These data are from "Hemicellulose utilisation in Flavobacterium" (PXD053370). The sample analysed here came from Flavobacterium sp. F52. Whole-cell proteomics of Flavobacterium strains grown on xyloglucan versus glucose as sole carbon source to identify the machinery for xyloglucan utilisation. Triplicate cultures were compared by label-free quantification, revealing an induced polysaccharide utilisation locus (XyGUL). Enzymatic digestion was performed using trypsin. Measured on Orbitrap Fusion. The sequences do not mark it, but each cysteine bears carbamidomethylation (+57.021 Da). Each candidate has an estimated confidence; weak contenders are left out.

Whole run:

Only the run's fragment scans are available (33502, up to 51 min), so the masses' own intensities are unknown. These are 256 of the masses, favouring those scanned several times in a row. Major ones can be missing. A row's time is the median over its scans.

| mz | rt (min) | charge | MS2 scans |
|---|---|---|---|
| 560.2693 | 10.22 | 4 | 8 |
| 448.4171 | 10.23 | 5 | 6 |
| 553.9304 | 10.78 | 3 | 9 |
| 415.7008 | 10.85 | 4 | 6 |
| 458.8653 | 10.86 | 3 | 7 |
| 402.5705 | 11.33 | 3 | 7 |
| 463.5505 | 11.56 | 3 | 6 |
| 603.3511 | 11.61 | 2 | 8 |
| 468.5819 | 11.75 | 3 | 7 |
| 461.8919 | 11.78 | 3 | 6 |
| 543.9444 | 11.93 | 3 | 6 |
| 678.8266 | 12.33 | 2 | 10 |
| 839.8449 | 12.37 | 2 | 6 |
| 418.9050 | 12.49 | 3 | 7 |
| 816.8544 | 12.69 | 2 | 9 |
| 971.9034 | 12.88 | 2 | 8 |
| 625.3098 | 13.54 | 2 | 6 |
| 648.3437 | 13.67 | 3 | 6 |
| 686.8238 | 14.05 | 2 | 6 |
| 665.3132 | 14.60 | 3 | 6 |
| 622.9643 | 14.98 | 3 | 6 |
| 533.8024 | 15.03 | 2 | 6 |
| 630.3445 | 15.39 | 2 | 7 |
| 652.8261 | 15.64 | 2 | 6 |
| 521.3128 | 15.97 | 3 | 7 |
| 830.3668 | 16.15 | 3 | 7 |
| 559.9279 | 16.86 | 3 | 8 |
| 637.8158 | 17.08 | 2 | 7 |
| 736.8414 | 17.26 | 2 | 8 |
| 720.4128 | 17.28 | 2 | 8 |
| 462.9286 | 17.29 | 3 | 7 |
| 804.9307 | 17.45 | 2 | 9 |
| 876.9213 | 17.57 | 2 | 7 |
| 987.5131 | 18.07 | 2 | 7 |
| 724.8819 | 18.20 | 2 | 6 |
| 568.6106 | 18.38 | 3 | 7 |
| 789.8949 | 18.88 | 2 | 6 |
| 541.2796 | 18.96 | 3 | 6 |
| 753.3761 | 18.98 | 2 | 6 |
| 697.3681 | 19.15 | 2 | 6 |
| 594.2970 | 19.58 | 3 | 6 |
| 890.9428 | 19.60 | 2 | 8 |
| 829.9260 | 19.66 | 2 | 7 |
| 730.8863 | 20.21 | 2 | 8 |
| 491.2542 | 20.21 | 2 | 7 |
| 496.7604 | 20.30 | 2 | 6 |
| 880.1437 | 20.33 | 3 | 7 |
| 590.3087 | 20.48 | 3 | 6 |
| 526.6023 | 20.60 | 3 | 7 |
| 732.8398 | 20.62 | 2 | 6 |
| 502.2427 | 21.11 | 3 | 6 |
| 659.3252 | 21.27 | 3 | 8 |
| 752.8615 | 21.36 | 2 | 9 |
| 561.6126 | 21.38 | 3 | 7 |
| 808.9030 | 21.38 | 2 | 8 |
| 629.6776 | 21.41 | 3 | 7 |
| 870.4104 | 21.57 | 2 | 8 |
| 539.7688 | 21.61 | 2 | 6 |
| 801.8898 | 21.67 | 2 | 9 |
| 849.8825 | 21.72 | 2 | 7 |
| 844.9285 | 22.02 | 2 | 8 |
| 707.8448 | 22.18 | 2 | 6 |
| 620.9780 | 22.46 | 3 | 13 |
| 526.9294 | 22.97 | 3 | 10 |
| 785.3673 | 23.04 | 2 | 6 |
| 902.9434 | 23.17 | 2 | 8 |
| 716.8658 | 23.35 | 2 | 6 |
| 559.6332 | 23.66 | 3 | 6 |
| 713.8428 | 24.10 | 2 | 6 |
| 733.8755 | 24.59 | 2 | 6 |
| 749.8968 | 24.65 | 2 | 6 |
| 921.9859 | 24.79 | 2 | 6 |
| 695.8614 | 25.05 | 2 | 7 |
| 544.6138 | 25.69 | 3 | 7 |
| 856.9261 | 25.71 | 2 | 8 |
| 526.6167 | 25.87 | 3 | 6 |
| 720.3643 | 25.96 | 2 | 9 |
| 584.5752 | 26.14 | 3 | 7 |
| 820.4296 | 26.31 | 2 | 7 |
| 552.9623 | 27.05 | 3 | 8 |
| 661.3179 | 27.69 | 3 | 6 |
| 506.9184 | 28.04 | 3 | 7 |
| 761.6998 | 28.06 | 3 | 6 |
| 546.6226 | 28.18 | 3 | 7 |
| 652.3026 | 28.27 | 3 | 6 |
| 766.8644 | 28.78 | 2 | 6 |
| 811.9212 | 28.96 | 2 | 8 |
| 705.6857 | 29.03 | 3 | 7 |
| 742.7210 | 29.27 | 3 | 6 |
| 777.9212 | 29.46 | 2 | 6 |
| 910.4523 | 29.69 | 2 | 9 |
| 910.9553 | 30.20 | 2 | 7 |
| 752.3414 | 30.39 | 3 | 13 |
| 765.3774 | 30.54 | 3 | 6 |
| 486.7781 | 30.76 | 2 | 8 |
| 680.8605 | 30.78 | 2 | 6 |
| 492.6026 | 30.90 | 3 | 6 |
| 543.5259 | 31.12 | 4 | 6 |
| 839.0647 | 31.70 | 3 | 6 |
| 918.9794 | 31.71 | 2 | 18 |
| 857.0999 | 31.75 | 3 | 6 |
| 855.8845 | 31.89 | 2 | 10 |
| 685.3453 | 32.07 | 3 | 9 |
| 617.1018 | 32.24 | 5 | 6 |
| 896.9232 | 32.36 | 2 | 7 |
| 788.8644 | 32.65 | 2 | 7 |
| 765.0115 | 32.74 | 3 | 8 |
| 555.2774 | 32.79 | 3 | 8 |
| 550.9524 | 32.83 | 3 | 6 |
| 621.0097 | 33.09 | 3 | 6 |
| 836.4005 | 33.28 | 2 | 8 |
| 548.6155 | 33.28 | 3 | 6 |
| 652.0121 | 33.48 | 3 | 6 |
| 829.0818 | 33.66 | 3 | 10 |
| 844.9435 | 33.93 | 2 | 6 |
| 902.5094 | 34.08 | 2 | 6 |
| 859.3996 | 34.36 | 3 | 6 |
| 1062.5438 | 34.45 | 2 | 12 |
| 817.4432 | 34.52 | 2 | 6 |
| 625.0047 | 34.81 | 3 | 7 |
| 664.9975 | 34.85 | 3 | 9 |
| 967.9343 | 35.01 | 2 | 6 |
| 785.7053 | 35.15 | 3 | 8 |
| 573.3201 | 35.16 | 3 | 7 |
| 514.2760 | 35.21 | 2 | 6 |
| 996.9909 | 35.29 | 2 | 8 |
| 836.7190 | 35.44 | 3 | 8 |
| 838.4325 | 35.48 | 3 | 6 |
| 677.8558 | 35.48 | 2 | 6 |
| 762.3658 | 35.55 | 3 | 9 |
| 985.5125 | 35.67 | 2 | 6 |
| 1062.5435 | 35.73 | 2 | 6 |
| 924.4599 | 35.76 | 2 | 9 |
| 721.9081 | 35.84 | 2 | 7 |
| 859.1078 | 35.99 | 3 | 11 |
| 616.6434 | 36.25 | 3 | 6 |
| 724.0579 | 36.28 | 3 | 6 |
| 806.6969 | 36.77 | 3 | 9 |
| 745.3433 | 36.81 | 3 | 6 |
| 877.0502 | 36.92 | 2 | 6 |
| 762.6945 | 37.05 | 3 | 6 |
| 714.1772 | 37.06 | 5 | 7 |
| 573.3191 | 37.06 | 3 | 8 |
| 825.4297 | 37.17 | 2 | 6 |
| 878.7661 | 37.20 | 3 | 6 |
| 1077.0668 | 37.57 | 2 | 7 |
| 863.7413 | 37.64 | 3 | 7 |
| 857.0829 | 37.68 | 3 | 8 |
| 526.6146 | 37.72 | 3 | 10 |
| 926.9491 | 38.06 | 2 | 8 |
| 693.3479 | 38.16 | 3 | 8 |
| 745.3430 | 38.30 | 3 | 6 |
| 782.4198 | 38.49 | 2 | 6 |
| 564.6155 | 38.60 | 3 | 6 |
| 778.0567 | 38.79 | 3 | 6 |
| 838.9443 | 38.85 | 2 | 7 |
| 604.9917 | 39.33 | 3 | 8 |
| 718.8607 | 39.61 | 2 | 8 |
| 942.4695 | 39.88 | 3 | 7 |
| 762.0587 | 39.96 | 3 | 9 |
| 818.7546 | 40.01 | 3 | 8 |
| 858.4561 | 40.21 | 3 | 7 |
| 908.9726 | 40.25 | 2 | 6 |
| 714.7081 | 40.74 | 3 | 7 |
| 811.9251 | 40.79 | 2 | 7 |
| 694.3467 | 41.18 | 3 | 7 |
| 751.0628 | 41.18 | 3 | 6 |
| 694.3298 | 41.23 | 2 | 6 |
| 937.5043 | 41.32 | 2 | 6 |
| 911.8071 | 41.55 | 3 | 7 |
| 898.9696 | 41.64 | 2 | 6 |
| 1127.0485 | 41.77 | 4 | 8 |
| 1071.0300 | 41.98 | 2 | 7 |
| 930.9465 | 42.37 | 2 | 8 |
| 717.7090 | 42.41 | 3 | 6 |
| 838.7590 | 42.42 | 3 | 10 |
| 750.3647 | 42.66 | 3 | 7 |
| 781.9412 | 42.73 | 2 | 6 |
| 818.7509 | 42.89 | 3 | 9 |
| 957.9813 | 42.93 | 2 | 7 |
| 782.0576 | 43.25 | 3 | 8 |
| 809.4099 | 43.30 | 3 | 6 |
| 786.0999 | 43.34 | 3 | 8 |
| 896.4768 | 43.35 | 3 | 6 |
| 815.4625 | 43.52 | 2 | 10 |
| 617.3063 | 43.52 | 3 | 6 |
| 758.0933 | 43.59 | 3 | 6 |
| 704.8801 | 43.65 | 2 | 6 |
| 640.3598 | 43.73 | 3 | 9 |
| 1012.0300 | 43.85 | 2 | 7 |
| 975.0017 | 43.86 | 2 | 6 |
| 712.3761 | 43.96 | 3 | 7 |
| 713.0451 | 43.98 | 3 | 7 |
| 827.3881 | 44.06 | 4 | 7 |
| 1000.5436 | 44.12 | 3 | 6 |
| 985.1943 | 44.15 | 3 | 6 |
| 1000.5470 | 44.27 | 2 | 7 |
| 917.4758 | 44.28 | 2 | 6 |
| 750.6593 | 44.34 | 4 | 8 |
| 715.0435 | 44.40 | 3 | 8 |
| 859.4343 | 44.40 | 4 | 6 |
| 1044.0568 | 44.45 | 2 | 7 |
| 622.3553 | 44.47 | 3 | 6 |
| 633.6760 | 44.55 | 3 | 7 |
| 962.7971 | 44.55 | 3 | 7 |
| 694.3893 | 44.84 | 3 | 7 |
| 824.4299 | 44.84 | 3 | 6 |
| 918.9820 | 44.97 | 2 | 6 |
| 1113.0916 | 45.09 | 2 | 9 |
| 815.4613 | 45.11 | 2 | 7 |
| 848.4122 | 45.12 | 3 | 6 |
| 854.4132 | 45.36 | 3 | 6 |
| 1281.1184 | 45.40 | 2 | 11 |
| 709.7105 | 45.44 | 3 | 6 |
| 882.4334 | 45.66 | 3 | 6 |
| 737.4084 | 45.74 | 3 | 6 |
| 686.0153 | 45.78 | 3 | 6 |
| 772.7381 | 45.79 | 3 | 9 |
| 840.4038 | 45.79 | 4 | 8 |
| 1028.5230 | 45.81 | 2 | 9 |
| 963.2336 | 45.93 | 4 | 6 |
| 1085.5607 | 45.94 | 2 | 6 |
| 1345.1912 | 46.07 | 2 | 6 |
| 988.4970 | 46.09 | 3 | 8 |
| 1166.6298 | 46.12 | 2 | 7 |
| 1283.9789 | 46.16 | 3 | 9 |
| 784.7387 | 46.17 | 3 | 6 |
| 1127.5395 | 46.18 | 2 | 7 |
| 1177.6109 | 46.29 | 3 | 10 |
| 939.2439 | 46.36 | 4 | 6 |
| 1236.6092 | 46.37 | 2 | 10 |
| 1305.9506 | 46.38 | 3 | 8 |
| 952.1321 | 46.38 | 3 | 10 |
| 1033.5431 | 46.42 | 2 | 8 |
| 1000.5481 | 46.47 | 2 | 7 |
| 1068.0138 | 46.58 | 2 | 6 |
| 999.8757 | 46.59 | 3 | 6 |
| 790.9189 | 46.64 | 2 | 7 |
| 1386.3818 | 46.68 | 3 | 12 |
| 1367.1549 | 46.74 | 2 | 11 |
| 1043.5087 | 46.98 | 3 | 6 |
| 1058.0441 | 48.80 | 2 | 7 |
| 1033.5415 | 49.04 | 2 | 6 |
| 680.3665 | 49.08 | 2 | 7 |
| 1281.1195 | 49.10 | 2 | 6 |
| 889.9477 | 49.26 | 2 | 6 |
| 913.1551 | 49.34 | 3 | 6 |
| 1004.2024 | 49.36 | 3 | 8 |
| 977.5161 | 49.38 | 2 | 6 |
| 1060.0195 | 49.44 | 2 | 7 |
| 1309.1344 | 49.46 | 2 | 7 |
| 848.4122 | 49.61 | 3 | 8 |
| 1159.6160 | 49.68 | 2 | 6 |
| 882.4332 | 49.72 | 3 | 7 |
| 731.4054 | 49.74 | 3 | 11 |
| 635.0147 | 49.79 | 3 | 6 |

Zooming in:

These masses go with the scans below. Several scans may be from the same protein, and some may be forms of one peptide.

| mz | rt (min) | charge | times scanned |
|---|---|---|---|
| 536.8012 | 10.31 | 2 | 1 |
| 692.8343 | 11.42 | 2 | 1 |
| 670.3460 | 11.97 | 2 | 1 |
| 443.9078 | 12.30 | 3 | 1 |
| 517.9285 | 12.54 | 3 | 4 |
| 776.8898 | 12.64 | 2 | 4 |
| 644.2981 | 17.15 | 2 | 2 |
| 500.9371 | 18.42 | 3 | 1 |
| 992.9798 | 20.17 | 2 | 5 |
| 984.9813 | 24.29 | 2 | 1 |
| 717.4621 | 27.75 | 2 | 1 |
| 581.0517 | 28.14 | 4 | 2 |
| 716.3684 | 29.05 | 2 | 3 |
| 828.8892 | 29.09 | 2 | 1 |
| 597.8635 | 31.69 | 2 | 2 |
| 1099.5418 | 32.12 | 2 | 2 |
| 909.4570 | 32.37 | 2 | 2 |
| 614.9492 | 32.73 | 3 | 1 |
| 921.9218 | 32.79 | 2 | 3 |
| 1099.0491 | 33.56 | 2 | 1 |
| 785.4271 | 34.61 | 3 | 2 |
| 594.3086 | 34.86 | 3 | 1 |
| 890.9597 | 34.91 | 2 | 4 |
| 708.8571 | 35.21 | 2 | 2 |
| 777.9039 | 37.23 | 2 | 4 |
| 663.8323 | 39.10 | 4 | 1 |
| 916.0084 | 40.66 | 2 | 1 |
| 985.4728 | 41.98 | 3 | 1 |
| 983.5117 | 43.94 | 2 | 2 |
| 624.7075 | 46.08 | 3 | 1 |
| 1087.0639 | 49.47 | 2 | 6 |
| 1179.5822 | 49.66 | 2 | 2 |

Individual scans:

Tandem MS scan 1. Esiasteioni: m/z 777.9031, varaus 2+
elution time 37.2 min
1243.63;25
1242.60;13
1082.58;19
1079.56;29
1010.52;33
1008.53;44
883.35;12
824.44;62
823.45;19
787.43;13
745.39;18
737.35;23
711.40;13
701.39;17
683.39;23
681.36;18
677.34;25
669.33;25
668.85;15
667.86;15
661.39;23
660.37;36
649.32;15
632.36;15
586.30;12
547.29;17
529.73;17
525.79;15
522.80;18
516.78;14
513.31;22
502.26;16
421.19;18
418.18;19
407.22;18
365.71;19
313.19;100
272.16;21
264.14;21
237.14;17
Best match: ALQYAGQYFGAIPR (prob. 90%)
Fragment ions:
313.19  b3+
513.31  y5+
547.29  b5+
586.30  b6-H2O+
660.37  y6+
677.34  y12-NH3++
823.45  y7+
1008.53  y9+
1079.56  y10+
1242.60  y11+

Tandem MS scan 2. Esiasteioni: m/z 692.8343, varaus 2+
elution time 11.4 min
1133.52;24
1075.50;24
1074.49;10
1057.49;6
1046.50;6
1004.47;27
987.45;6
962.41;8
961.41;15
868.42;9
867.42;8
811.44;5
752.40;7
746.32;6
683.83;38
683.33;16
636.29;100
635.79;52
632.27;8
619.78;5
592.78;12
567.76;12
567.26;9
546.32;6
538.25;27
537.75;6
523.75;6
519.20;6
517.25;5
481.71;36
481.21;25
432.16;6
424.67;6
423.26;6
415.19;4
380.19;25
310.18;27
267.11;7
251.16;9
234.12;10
Best match: IHEHDNTNLYK picked at isotope +1 (prob. 90%)
From: Transcription termination/antitermination protein NusA (nusA, A0AAC9GH58, Flavobacterium anhuiense)
Fragment ions:
310.18  y2+
380.19  b3+
415.19  b7-H2O++
423.26  y3+
481.21  b8++
481.71  b8++ M+1
517.25  b4+
537.75  b9++
538.25  b9++ M+1
567.26  y9++
567.76  y9++ M+1
632.27  b5+
635.79  y10++
636.29  y10++ M+1
683.33  precursor-H2O++
683.83  precursor-NH3++
746.32  b6+
752.40  y6+
867.42  y7+
868.42  y7+ M+1
961.41  b8+
987.45  y8-NH3+
1004.47  y8+
1046.50  a9+
1074.49  b9+
1075.50  b9+ M+1
1133.52  y9+

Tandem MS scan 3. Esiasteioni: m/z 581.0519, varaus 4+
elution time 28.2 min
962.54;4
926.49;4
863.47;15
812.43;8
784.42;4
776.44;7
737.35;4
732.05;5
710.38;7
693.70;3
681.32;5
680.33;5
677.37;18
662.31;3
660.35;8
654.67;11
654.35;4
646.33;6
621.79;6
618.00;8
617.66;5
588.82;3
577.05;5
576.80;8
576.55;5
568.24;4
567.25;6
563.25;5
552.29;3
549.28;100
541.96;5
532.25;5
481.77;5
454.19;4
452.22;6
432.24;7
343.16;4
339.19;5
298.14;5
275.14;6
Best match: QDVQNLGFKDDVVSVKPGYGR (prob. 99%)
From: Large ribosomal subunit protein bL9 (rplI, A0A444VSQ4, Flavobacterium anhuiense)
Fragment ions:
275.14  y5++
339.19  y6++
343.16  b3+
432.24  y8++
452.22  y4+
454.19  b4-NH3+
481.77  y9++
532.25  y5-NH3+
541.96  y15+++
549.28  y5+
567.25  b5-H2O+
568.24  b5-NH3+
576.55  precursor-H2O++++
576.80  precursor-NH3++++
577.05  precursor-NH3++++ M+1
588.82  y11++
617.66  y17+++
618.00  y17+++ M+1
621.79  b11-H2O++
646.33  y12++
660.35  y18+++
677.37  y6+
680.33  b12++
681.32  b6-NH3+
710.38  y13++
737.35  b7-H2O+
776.44  y7+
812.43  y15++
863.47  y8+
962.54  y9+

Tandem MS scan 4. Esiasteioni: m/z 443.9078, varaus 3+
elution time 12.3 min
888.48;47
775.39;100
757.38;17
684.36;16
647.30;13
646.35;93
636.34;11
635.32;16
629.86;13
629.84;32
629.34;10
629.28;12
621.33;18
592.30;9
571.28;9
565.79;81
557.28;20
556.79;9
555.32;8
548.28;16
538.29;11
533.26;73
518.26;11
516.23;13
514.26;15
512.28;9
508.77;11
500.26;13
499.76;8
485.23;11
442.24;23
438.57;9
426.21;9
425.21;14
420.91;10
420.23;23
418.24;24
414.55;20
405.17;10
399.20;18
Best match: AKNQLELDRDK (prob. 99%)
Fragment ions:
418.24  y3+
420.23  y10+++
425.21  b4-NH3+
442.24  b4+
485.23  int. NQLE
499.76  y8-H2O++
500.26  y8-NH3++
508.77  y8++
514.26  int. ELDR
516.23  y4-NH3+
533.26  y4+
538.29  b5-NH3+
555.32  b5+
556.79  y9-H2O++
557.28  y9-NH3++
565.79  y9++
592.30  b10++
621.33  y10-NH3++
629.84  y10++
646.35  y5+
684.36  b6+
757.38  y6-H2O+
775.39  y6+
888.48  y7+

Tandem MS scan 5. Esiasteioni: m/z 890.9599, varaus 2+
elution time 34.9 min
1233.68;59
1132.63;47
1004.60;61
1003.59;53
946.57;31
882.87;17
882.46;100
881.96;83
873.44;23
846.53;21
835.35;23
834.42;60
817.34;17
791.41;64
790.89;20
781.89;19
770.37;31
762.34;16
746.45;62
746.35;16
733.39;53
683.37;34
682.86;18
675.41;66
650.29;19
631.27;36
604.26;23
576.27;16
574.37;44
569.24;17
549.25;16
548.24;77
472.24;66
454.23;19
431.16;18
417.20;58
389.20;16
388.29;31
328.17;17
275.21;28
Best match: LSDTMTEGTVATWLKK (prob. 99%)
From: Dihydrolipoamide acetyltransferase component of pyruvate dehydrogenase complex (NU08_1149, A0A444W3L8, Flavobacterium anhuiense)
Fragment ions:
275.21  y2+
388.29  y3+
389.20  a4+
417.20  b4+
548.24  b5+
574.37  y4+
631.27  b6-H2O+
675.41  y5+
682.86  y12++
733.39  y13++
746.45  y6+
781.89  y14-H2O++
790.89  y14++
817.34  b8-H2O+
834.42  y15++
835.35  b8+
881.96  precursor-H2O++
882.46  precursor-NH3++
946.57  y8+
1003.59  y9+
1004.60  y9+ M+1
1132.63  y10+
1233.68  y11+

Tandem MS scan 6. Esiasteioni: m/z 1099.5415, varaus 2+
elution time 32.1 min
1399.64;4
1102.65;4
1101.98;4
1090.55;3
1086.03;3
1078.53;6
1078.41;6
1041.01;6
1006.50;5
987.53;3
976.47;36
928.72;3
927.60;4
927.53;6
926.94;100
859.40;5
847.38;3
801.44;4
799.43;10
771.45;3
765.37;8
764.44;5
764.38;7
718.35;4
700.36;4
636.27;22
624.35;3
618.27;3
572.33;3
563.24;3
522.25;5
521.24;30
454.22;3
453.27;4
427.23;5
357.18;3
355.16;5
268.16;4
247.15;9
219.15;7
Best match: VFVPAGEVYTEEIKN(deam)SQMR (prob. 90%)
From: Dihydrolipoamide acetyltransferase component of pyruvate dehydrogenase complex (NU08_1149, A0A444W3L8, Flavobacterium anhuiense)
Fragment ions:
219.15  a2+
247.15  b2+
268.16  int. VPA
454.22  int. PAGEV
521.24  y4+
618.27  y5-H2O+
636.27  y5+
700.36  b7+
764.38  y6+
799.43  b8+
926.94  y16++
976.47  y17++
1006.50  y8+
1041.01  y18-H2O++
1090.55  precursor-H2O++
1399.64  y11+

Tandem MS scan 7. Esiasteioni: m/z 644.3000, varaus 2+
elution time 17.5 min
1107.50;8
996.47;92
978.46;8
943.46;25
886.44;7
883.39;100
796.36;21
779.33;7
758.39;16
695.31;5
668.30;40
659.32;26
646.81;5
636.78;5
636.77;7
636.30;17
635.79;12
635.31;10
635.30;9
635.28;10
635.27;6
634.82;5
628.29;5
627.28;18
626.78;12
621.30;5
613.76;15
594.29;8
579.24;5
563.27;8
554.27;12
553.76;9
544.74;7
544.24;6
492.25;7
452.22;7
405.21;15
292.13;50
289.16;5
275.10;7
Best match: YQLSQSEYNR (prob. 99%)
Fragment ions:
275.10  b2-NH3+
289.16  y2+
292.13  b2+
405.21  b3+
452.22  y3+
492.25  b4+
553.76  y9-H2O++
554.27  y9-NH3++
635.30  precursor-H2O++
635.79  precursor-NH3++
668.30  y5+
779.33  y6-NH3+
796.36  y6+
883.39  y7+
978.46  y8-H2O+
996.47  y8+
1107.50  y9-NH3+
Probably mixed in: ASWGQVGNQNAR (2+), giving y6+ 659.32, y7+ 758.39, y8+ 886.44, y9+ 943.46

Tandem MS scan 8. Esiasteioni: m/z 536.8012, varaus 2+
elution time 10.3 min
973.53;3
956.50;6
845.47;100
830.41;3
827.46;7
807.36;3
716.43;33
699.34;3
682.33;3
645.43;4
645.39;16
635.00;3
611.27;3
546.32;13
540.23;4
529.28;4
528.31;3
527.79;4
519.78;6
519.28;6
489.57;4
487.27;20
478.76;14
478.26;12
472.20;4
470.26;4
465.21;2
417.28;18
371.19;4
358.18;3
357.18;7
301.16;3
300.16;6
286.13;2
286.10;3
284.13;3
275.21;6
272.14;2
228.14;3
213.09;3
Best match: VQEAVEAAKK (prob. 99%)
Fragment ions:
275.21  y2+
300.16  int. EAV
357.18  b3+
371.19  int. AVEA
417.28  y4+
478.26  y9-H2O++
478.76  y9-NH3++
487.27  y9++
527.79  precursor-H2O++
528.31  y5-H2O+
546.32  y5+
645.39  y6+
716.43  y7+
827.46  y8-H2O+
845.47  y8+
956.50  y9-NH3+
973.53  y9+

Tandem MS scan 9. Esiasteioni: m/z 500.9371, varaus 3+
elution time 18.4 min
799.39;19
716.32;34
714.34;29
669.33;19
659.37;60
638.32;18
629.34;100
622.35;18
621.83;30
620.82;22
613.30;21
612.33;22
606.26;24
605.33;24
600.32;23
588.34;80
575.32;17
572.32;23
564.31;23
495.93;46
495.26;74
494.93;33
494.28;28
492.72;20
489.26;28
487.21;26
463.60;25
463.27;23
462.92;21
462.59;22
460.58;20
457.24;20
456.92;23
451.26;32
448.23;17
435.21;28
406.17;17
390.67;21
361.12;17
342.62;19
Best match: DKNELNKAEQALK (prob. 99%)
Fragment ions:
448.23  b8-H2O++
451.26  y8++
457.24  b8++
462.59  y12+++
487.21  b4+
494.93  precursor-H2O+++
495.26  precursor-NH3+++
572.32  y10++
588.34  y5+
620.82  y11-NH3++
629.34  y11++
659.37  y6+
669.33  b12-NH3++
714.34  b6+

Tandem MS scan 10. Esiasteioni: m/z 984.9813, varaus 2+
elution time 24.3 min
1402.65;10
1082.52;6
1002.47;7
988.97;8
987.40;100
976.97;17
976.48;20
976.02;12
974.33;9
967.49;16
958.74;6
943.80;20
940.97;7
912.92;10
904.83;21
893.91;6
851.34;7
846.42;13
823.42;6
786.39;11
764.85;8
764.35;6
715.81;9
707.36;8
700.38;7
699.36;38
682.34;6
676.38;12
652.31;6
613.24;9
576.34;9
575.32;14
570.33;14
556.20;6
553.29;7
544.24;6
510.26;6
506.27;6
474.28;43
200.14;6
Best match: AKELQESTDFGSTTPVMK (prob. 99%)
Fragment ions:
200.14  b2+
474.28  y4+
553.29  b5-NH3+
570.33  b5+
575.32  y5+
676.38  y6+
682.34  b6-NH3+
699.36  b6+
764.35  y14++
764.85  y14++ M+1
786.39  b7+
846.42  b16++
940.97  y17-NH3++
967.49  y9+
976.48  precursor-NH3++
1002.47  b9+
1082.52  y10+

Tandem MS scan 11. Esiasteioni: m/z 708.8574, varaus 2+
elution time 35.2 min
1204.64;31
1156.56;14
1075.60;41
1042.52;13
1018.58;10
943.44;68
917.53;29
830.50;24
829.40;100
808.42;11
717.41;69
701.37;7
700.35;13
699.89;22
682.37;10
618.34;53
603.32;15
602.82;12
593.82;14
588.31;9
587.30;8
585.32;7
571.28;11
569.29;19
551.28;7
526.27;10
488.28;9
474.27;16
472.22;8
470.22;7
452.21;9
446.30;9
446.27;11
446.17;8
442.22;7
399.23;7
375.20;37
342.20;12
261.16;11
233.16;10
Best match: FLNVNPEDALER (prob. 99%)
From: XTP/dITP diphosphohydrolase (SAMN02927916_1402, A0ABY0LHU6, Flavobacterium anhuiense)
Fragment ions:
233.16  a2+
261.16  b2+
375.20  b3+
446.27  a4+
472.22  y8++
474.27  b4+
488.28  y4+
571.28  b5-NH3+
588.31  b5+
700.35  precursor-NH3++
829.40  y7+
943.44  y8+
1042.52  y9+
1156.56  y10+
Probably mixed in: IVEGTSIVGDIVSK (2+), giving b3+ 342.20, b4+ 399.23, y4+ 446.30, b6+ 587.30, y6+ 618.34, y7+ 717.41, y8+ 830.50, y9+ 917.53, y10+ 1018.58, y11+ 1075.60, y12+ 1204.64

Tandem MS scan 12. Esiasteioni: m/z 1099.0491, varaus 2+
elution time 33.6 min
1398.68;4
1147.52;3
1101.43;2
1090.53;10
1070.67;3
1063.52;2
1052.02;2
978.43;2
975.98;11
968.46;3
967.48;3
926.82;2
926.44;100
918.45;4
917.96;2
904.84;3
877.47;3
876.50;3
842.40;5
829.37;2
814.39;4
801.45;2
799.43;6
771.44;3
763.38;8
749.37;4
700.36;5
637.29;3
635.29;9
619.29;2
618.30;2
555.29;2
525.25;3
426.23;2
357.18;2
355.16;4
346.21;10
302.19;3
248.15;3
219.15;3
Relative to scan 6, this peptide measures about 0.98 Da lighter. Recurring here: that scan's b7+ and b8+. Moved by the same mass, divided by the ion's charge: that scan's y5+ to 635.29, y6+ to 763.38, y11+ to 1398.68, y16++ to 926.44, y17++ to 975.98.
Best match: VFVPAGEVYTEEIKNSQMR (prob. 90%)
From: Dihydrolipoamide acetyltransferase component of pyruvate dehydrogenase complex (NU08_1149, A0A444W3L8, Flavobacterium anhuiense)
Fragment ions:
219.15  a2+
346.21  b3+
355.16  int. PAGE
618.30  y10++
635.29  y5+
700.36  b7+
749.37  y12++
763.38  y6+
771.44  a8+
799.43  b8+
842.40  y14++
926.44  y16++
967.48  y17-NH3++
975.98  y17++
1063.52  b10+
1090.53  precursor-NH3++
1398.68  y11+

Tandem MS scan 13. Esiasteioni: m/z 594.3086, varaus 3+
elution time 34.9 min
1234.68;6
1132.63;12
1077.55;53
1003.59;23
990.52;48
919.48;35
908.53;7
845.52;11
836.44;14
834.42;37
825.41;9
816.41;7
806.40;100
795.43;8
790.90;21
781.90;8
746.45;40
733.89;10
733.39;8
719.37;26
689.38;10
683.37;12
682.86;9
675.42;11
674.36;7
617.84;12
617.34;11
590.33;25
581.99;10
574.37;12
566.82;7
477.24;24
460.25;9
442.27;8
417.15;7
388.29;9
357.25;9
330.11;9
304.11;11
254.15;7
The same neutral mass as scan 5, at another charge and at about the same time. Recurring here: that scan's y5+, y6+, y9+, y10+, y12++, y13++, y14++ and y15++.
Best match: LSDTMTEGTVATWLKK (prob. 99%)
From: Dihydrolipoamide acetyltransferase component of pyruvate dehydrogenase complex (NU08_1149, A0A444W3L8, Flavobacterium anhuiense)
Fragment ions:
304.11  int. SDT
388.29  y3+
566.82  y10++
574.37  y4+
617.34  y11++
617.84  y11++ M+1
675.42  y5+
682.86  y12++
683.37  y12++ M+1
733.39  y13++
733.89  y13++ M+1
746.45  y6+
781.90  y14-H2O++
790.90  y14++
825.41  y15-H2O++
834.42  y15++
845.52  y7+
1003.59  y9+
1132.63  y10+

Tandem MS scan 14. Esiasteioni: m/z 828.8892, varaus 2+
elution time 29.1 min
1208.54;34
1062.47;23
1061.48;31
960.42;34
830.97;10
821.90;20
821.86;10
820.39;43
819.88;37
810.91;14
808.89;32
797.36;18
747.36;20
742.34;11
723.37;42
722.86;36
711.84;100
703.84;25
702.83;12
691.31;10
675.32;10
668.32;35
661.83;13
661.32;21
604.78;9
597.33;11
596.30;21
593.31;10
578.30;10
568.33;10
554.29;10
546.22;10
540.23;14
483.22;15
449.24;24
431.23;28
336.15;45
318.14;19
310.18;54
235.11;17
Best match: YATLFTYEKDDYK (prob. 99%)
From: Peptidoglycan hydrolase (NU08_1228, A0A444W112, Flavobacterium anhuiense)
Fragment ions:
235.11  b2+
310.18  y2+
318.14  b3-H2O+
336.15  b3+
431.23  b4-H2O+
449.24  b4+
540.23  y4+
578.30  b5-H2O+
596.30  b5+
604.78  y9++
661.32  y10++
668.32  y5+
702.83  y11-H2O++
711.84  y11++
747.36  y12++
797.36  y6+
819.88  precursor-H2O++
820.39  precursor-NH3++
960.42  y7+
1061.48  y8+
1208.54  y9+

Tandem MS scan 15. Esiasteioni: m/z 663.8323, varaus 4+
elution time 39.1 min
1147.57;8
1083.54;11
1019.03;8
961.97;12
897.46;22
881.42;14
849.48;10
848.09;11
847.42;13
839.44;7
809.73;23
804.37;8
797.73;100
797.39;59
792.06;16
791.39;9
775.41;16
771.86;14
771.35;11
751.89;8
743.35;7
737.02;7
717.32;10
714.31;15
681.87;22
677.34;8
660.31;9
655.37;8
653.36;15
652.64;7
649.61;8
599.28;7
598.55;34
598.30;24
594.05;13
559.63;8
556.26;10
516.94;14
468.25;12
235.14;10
Best match: YVPQELMDQWELRDPVTNYKK (prob. 90%)
Fragment ions:
235.14  a2+
468.25  int. PQEL
516.94  y12+++
559.63  y13+++
598.30  y19++++
598.55  y19++++ M+1
599.28  b5-H2O+
653.36  y5+
681.87  y11++
714.31  int. PQELMD
797.39  y19+++
797.73  y19+++ M+1
849.48  y7+
961.97  y15++

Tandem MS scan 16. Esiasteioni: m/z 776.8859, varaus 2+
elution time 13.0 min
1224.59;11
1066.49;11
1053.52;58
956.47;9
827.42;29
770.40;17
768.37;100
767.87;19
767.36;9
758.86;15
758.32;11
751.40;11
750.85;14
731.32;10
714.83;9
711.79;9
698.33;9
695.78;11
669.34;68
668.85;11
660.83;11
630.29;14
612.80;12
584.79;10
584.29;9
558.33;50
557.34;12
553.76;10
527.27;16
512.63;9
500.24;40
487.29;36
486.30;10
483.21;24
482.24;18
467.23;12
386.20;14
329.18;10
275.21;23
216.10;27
Best match: SQIGNPEGPDAPN(deam)KK (prob. 98%)
Fragment ions:
216.10  b2+
275.21  y2+
329.18  b3+
386.20  b4+
482.24  b5-H2O+
487.29  y4+
500.24  b5+
527.27  y10++
558.33  y5+
584.29  y11++
612.80  y12++
660.83  y13-NH3++
669.34  y13++
767.87  precursor-H2O++
768.37  precursor-NH3++
770.40  y7+
827.42  y8+
956.47  y9+
1053.52  y10+
1066.49  b11+
1224.59  y12+

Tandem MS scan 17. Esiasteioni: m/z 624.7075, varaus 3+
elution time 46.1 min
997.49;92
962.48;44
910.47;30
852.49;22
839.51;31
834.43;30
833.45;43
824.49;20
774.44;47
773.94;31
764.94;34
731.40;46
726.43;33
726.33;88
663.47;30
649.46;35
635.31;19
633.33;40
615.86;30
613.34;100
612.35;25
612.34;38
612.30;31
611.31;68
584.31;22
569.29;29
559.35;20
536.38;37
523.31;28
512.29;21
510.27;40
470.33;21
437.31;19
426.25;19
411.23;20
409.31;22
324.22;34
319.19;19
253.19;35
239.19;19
Best match: IIVPILILSALDTPHEK (prob. 99%)
Fragment ions:
510.27  y4+
536.38  b5+
611.31  y5+
612.34  y11++
649.46  b6+
726.33  y6+
764.94  y14-H2O++
773.94  y14++
774.44  y14++ M+1
910.47  y8+
997.49  y9+

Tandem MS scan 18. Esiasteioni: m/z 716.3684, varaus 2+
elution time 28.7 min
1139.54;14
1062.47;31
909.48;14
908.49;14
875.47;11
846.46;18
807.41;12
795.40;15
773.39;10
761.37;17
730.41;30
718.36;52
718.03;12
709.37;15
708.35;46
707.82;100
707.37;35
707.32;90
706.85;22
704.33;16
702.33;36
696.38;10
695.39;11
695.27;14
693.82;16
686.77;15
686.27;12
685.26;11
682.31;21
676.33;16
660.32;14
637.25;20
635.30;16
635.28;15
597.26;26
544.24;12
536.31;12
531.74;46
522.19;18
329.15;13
Best match: unknown

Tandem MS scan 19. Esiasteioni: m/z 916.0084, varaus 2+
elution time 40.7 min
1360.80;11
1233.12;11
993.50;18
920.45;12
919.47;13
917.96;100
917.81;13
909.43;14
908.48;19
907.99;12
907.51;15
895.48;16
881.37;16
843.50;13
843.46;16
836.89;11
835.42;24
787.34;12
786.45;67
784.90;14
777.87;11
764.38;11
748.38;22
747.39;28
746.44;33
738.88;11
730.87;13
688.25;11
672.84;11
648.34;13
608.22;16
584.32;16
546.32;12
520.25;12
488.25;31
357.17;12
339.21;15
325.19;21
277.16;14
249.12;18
Best match: MKPNLYPLQFEPILK (prob. 90%)
Fragment ions:
325.19  int. PNL
488.25  int. PNLY
584.32  b5+
672.84  b11-NH3++
746.44  y6+
747.39  b6+
786.45  y13++
907.51  precursor-NH3++
1360.80  y11+

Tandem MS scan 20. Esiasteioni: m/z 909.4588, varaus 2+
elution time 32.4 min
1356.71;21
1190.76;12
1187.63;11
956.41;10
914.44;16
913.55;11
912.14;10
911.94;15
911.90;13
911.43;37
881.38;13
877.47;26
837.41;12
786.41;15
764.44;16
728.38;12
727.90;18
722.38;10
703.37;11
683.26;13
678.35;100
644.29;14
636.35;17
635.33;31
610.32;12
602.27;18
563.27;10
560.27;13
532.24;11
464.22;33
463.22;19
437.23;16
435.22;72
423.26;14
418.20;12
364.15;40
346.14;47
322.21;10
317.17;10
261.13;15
Best match: FTDVPAFYNKPDYIK (prob. 99%)
From: Ferrochelatase (hemH, A0A444VWP2, Flavobacterium anhuiense)
Fragment ions:
346.14  b3-H2O+
364.15  b3+
423.26  y3+
463.22  b4+
560.27  b5+
635.33  y5+
678.35  y11++
727.90  y12++
877.47  y7+
1187.63  y9+

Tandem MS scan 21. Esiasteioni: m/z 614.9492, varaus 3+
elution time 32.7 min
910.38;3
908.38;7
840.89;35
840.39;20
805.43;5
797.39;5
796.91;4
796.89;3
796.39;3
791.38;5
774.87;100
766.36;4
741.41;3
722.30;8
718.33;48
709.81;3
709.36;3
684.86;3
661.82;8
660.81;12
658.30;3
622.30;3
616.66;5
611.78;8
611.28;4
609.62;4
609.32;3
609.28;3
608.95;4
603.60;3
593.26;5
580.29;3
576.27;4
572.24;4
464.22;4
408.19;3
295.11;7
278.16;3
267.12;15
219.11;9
Best match: YMIDVANKWEEGEMK (prob. 99%)
Fragment ions:
267.12  a2+
278.16  y2+
295.11  b2+
408.19  b3+
464.22  y4+
593.26  y5+
608.95  precursor-H2O+++
609.28  precursor-NH3+++
611.28  y10++
660.81  y11++
709.81  b12-H2O++
718.33  y12++
722.30  y6+
766.36  y13-NH3++
774.87  y13++
840.39  y14++
840.89  y14++ M+1
908.38  y7+

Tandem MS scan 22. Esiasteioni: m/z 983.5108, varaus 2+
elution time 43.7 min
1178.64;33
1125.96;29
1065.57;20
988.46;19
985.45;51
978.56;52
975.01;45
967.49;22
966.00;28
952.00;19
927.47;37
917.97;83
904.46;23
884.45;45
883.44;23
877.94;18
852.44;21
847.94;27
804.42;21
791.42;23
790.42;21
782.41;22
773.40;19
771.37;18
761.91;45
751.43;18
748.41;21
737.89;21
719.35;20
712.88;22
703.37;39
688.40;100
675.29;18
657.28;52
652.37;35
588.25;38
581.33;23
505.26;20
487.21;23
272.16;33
Best match: SAIMQ(deam)WGNVGGLVAGLYTK (prob. 35%); alternatively SAIMQWGN(deam)VGGLVAGLYTK (prob. 35%)
From: Homoserine kinase (thrB, A0A444VUK1, Flavobacterium anhuiense), if the peptide is right
Fragment ions for the first candidate:
272.16  b3+
581.33  y5+
652.37  y6+
751.43  y7+
773.40  y15-H2O++
782.41  y15++
847.94  y16++
978.56  y10+
988.46  b9+

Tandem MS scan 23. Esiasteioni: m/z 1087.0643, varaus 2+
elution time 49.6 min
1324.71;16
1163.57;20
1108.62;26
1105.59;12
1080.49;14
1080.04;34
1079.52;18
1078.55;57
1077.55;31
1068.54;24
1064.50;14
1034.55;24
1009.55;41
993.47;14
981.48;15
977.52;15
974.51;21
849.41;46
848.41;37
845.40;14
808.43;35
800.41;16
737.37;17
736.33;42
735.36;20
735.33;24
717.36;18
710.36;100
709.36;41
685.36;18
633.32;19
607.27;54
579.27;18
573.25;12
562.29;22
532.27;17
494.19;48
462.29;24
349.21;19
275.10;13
Best match: unassigned
Several fragments fit a peptide of similar m/z: SQYDIQLGSAVSLVFTTANR (2+), giving b4+ 494.19, y5+ 562.29, b5+ 607.27, y6+ 709.36, b6+ 735.33, y7+ 808.43, b7+ 848.41

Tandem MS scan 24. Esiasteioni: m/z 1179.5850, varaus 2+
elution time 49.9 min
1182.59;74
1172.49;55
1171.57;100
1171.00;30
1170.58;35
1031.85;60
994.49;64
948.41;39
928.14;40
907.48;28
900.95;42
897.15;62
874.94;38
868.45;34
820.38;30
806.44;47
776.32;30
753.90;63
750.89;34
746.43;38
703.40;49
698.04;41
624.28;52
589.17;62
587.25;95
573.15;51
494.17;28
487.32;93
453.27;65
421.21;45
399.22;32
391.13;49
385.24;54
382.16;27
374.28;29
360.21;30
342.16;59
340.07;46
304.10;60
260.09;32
Best match: SDGMTIGNTANTDFVYAINIIK (prob. 60%)
Fragment ions:
260.09  b3+
391.13  b4+
487.32  y4+
587.25  b6-H2O+
776.32  b8+
868.45  y16-H2O++
948.41  b10+
1170.58  precursor-H2O++

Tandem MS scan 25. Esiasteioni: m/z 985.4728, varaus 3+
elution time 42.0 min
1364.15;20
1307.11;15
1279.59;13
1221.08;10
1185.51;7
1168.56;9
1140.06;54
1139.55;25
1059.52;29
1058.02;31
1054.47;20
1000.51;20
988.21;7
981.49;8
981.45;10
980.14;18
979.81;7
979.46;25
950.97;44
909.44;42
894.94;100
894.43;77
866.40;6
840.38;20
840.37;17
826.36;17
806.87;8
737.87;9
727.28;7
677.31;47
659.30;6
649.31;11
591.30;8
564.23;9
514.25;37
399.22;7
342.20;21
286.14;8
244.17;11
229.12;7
Best match: DILGDYYDVLPTDYGTHQFIAPTDPK (prob. 90%)
Fragment ions:
229.12  b2+
244.17  y2+
342.20  b3+
399.22  b4+
514.25  b5+
659.30  b6-H2O+
677.31  b6+
737.87  y13++
840.38  b7+
894.43  y16++
894.94  y16++ M+1
909.44  y24+++
950.97  y17++
979.46  precursor-H2O+++
979.81  precursor-NH3+++
980.14  precursor-NH3+++ M+1
1000.51  y18++
1054.47  b9+
1058.02  y19++
1139.55  y20++
1140.06  y20++ M+1
1221.08  y21++
1307.11  y23++

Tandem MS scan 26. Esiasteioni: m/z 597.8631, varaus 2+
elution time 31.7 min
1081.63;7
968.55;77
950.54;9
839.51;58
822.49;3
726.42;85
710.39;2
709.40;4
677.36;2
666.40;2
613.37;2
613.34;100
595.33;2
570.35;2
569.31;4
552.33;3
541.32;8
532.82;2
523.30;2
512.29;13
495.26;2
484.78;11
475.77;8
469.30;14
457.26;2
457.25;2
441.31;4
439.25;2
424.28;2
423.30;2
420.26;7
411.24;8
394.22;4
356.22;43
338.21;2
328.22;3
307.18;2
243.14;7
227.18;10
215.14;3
Best match: LLELITTHVR (prob. 99%)
Fragment ions:
227.18  b2+
243.14  int. LE
307.18  y5++
328.22  a3+
338.21  b3-H2O+
356.22  b3+
394.22  y3-NH3+
411.24  y3+
420.26  y7++
441.31  a4+
469.30  b4+
475.77  y8-H2O++
484.78  y8++
495.26  y4-NH3+
512.29  y4+
541.32  y9++
595.33  y5-H2O+
613.34  y5+
709.40  y6-NH3+
726.42  y6+
822.49  y7-NH3+
839.51  y7+
950.54  y8-H2O+
968.55  y8+
1081.63  y9+

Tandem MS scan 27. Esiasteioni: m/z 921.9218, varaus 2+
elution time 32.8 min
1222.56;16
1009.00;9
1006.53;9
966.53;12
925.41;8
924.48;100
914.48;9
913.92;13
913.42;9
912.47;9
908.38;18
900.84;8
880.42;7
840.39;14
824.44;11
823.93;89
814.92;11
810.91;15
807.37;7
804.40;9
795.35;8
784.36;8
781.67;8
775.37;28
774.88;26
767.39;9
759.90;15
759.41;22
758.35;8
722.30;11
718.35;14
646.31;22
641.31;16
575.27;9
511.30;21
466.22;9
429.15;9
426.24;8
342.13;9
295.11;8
The same neutral mass as scan 21, in a different charge state and at about the same time. The peaks in common include that scan's b2+, y6+, y7+, y13++ and y14++.
Best match: YMIDVANKWEEGEMK (prob. 90%)
Fragment ions:
295.11  b2+
722.30  y6+
774.88  y13++
775.37  y13++ M+1
807.37  b7+
840.39  y14++
908.38  y7+
913.42  precursor-NH3++
913.92  precursor-NH3++ M+1

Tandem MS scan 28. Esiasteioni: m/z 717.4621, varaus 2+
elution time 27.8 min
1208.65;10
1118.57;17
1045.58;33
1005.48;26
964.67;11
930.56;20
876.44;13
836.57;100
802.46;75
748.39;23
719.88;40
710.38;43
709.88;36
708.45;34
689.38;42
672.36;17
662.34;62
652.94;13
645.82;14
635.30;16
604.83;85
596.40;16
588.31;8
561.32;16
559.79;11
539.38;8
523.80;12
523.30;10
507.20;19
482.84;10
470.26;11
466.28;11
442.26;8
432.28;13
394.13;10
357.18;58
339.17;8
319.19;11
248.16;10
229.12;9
Best match: ELNIKPIIKPIR (prob. 90%)
From: Peptidase T (pepT, A0ABY0LKM9, Flavobacterium anhuiense)
Fragment ions:
339.17  b3-H2O+
357.18  b3+
442.26  a4+
470.26  b4+
482.84  y8++
539.38  y9++
596.40  y10++
652.94  y11++
708.45  precursor-H2O++
836.57  y7+
964.67  y8+

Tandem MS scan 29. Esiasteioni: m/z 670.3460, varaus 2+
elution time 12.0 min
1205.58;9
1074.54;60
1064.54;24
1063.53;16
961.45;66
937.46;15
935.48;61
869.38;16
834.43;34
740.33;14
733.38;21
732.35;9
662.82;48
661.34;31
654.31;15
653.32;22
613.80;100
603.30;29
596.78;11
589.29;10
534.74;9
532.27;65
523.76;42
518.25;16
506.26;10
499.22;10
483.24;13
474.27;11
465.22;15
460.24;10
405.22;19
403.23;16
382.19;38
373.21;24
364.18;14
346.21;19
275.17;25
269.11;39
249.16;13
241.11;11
Best match: IYQTTSKDVER (prob. 99%)
Fragment ions:
249.16  a2+
403.23  y3+
405.22  b3+
506.26  b4+
518.25  y4+
523.76  y9-NH3++
532.27  y9++
613.80  y10++
661.34  precursor-H2O++
733.38  y6+
834.43  y7+
935.48  y8+
937.46  b8+
1063.53  y9+

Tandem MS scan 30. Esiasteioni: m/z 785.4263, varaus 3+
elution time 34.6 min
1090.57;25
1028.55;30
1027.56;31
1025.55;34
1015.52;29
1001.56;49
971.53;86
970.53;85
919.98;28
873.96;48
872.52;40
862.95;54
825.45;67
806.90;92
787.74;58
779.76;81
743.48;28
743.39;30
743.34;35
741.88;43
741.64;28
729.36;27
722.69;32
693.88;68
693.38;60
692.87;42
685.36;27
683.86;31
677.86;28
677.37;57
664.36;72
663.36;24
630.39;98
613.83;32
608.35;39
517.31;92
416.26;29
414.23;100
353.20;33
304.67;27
Best match: KDVAPPPPPAGPTQEELLTQIR (prob. 99%)
Fragment ions:
304.67  b6++
353.20  b7++
414.23  b4+
416.26  y3+
517.31  y4+
608.35  b6+
630.39  y5+
664.36  y11++
677.37  b14++
683.86  y12-H2O++
692.87  y12++
741.88  b15++
743.48  y6+
779.76  precursor-NH3+++
825.45  y15++
862.95  b17++
872.52  y7+
873.96  y16++
970.53  b10+
971.53  b10+ M+1
1001.56  y8+
1025.55  b20-NH3++
1027.56  b11+
1090.57  b21++

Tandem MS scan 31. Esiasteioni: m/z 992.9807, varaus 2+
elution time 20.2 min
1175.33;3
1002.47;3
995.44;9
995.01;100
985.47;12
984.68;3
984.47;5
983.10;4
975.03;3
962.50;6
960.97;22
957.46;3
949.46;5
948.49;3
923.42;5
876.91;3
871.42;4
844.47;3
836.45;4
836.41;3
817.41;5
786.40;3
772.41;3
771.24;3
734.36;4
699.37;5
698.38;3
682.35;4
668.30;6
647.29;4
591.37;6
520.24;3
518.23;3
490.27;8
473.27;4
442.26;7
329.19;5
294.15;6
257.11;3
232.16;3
Against scan 10, this peptide measures about 16.00 Da heavier. The peaks in common include scan 10's b6+, b7+ and b9+. Moved by the same mass: that scan's y4+ to 490.27.
Best match: AKELQESTDFGSTTPVM(ox)K (prob. 99%)
Fragment ions:
294.15  y2+
442.26  b4+
490.27  y4+
647.29  b12++
699.37  b6+
786.40  b7+
836.41  y8+
957.46  y17++
984.47  precursor-NH3++
1002.47  b9+

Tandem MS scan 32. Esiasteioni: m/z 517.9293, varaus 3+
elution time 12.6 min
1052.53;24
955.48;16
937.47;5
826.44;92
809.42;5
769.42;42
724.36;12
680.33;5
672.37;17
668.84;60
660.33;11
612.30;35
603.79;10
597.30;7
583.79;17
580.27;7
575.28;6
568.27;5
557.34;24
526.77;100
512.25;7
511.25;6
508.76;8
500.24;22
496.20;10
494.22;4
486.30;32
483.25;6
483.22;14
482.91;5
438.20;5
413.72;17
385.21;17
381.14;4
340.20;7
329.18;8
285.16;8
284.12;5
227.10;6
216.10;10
Relative to scan 16, the neutral mass is about 0.99 Da lighter. Shared peaks include scan 16's b2+, b3+ and b5+. Moved by the same mass: scan 16's y4+ to 486.30, y5+ to 557.34, y7+ to 769.42, y8+ to 826.44, y9+ to 955.48.
Best match: SQIGNPEGPDAPNKK (prob. 99%)
Fragment ions:
216.10  b2+
284.12  int. PEG
285.16  int. IGN
329.18  b3+
340.20  int. PNK
385.21  y7++
413.72  y8++
483.22  b5-NH3+
486.30  y4+
496.20  int. PEGPD
500.24  b5+
512.25  precursor-NH3+++
526.77  y10++
557.34  y5+
575.28  y11-NH3++
580.27  b6-NH3+
583.79  y11++
597.30  b6+
603.79  y12-NH3++
612.30  y12++
660.33  y13-NH3++
668.84  y13++
672.37  y6+
724.36  y14-NH3++
769.42  y7+
809.42  y8-NH3+
826.44  y8+
937.47  y9-H2O+
955.48  y9+
1052.53  y10+

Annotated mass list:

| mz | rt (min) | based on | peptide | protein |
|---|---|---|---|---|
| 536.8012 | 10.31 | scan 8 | VQEAVEAAKK | - |
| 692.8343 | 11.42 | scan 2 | IHEHDNTNLYK picked at isotope +1 | nusA |
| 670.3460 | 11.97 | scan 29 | IYQTTSKDVER | - |
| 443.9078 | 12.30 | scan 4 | AKNQLELDRDK | - |
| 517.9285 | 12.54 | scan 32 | SQIGNPEGPDAPNKK | - |
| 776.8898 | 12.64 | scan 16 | SQIGNPEGPDAPN(deam)KK | - |
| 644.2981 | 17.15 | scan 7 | YQLSQSEYNR | - |
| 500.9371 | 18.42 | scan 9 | DKNELNKAEQALK | - |
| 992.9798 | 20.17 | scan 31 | AKELQESTDFGSTTPVM(ox)K | - |
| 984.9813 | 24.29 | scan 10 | AKELQESTDFGSTTPVMK | - |
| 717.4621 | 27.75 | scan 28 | ELNIKPIIKPIR | pepT |
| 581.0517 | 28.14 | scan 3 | QDVQNLGFKDDVVSVKPGYGR | rplI |
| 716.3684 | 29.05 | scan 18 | unknown | - |
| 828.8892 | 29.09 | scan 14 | YATLFTYEKDDYK | Peptidoglycan hydrolase (A0A444W112) |
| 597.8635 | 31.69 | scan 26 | LLELITTHVR | - |
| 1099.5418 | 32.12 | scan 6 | VFVPAGEVYTEEIKN(deam)SQMR | Dihydrolipoamide acetyltransferase component of pyruvate dehydrogenase complex (A0A444W3L8) |
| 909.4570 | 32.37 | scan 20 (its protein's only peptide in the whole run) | FTDVPAFYNKPDYIK | hemH (rests on one peptide) |
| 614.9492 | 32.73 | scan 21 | YMIDVANKWEEGEMK | - |
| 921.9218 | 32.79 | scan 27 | YMIDVANKWEEGEMK | - |
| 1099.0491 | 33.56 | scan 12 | VFVPAGEVYTEEIKNSQMR | Dihydrolipoamide acetyltransferase component of pyruvate dehydrogenase complex (A0A444W3L8) |
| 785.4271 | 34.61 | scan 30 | KDVAPPPPPAGPTQEELLTQIR | - |
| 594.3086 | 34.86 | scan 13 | LSDTMTEGTVATWLKK | Dihydrolipoamide acetyltransferase component of pyruvate dehydrogenase complex (A0A444W3L8) |
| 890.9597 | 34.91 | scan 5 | LSDTMTEGTVATWLKK | Dihydrolipoamide acetyltransferase component of pyruvate dehydrogenase complex (A0A444W3L8) |
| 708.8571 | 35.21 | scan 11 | FLNVNPEDALER | XTP/dITP diphosphohydrolase (A0ABY0LHU6) |
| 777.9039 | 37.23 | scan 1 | ALQYAGQYFGAIPR | - |
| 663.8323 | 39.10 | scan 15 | YVPQELMDQWELRDPVTNYKK | - |
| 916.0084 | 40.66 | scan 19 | MKPNLYPLQFEPILK | - |
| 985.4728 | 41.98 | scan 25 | DILGDYYDVLPTDYGTHQFIAPTDPK | - |
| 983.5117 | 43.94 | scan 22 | SAIMQ(deam)WGNVGGLVAGLYTK (only a guess) | thrB, if the peptide is right |
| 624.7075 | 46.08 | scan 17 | IIVPILILSALDTPHEK | - |
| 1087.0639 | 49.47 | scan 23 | unknown | - |
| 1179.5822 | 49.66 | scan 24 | SDGMTIGNTANTDFVYAINIIK (uncertain) | - |

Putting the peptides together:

- Scans 5, 6, 12 and 13: 2 peptides of Dihydrolipoamide acetyltransferase component of pyruvate dehydrogenase complex (NU08_1149, A0A444W3L8, Flavobacterium anhuiense). These scans cover residues 10-25 and 313-331 of its 545 residues.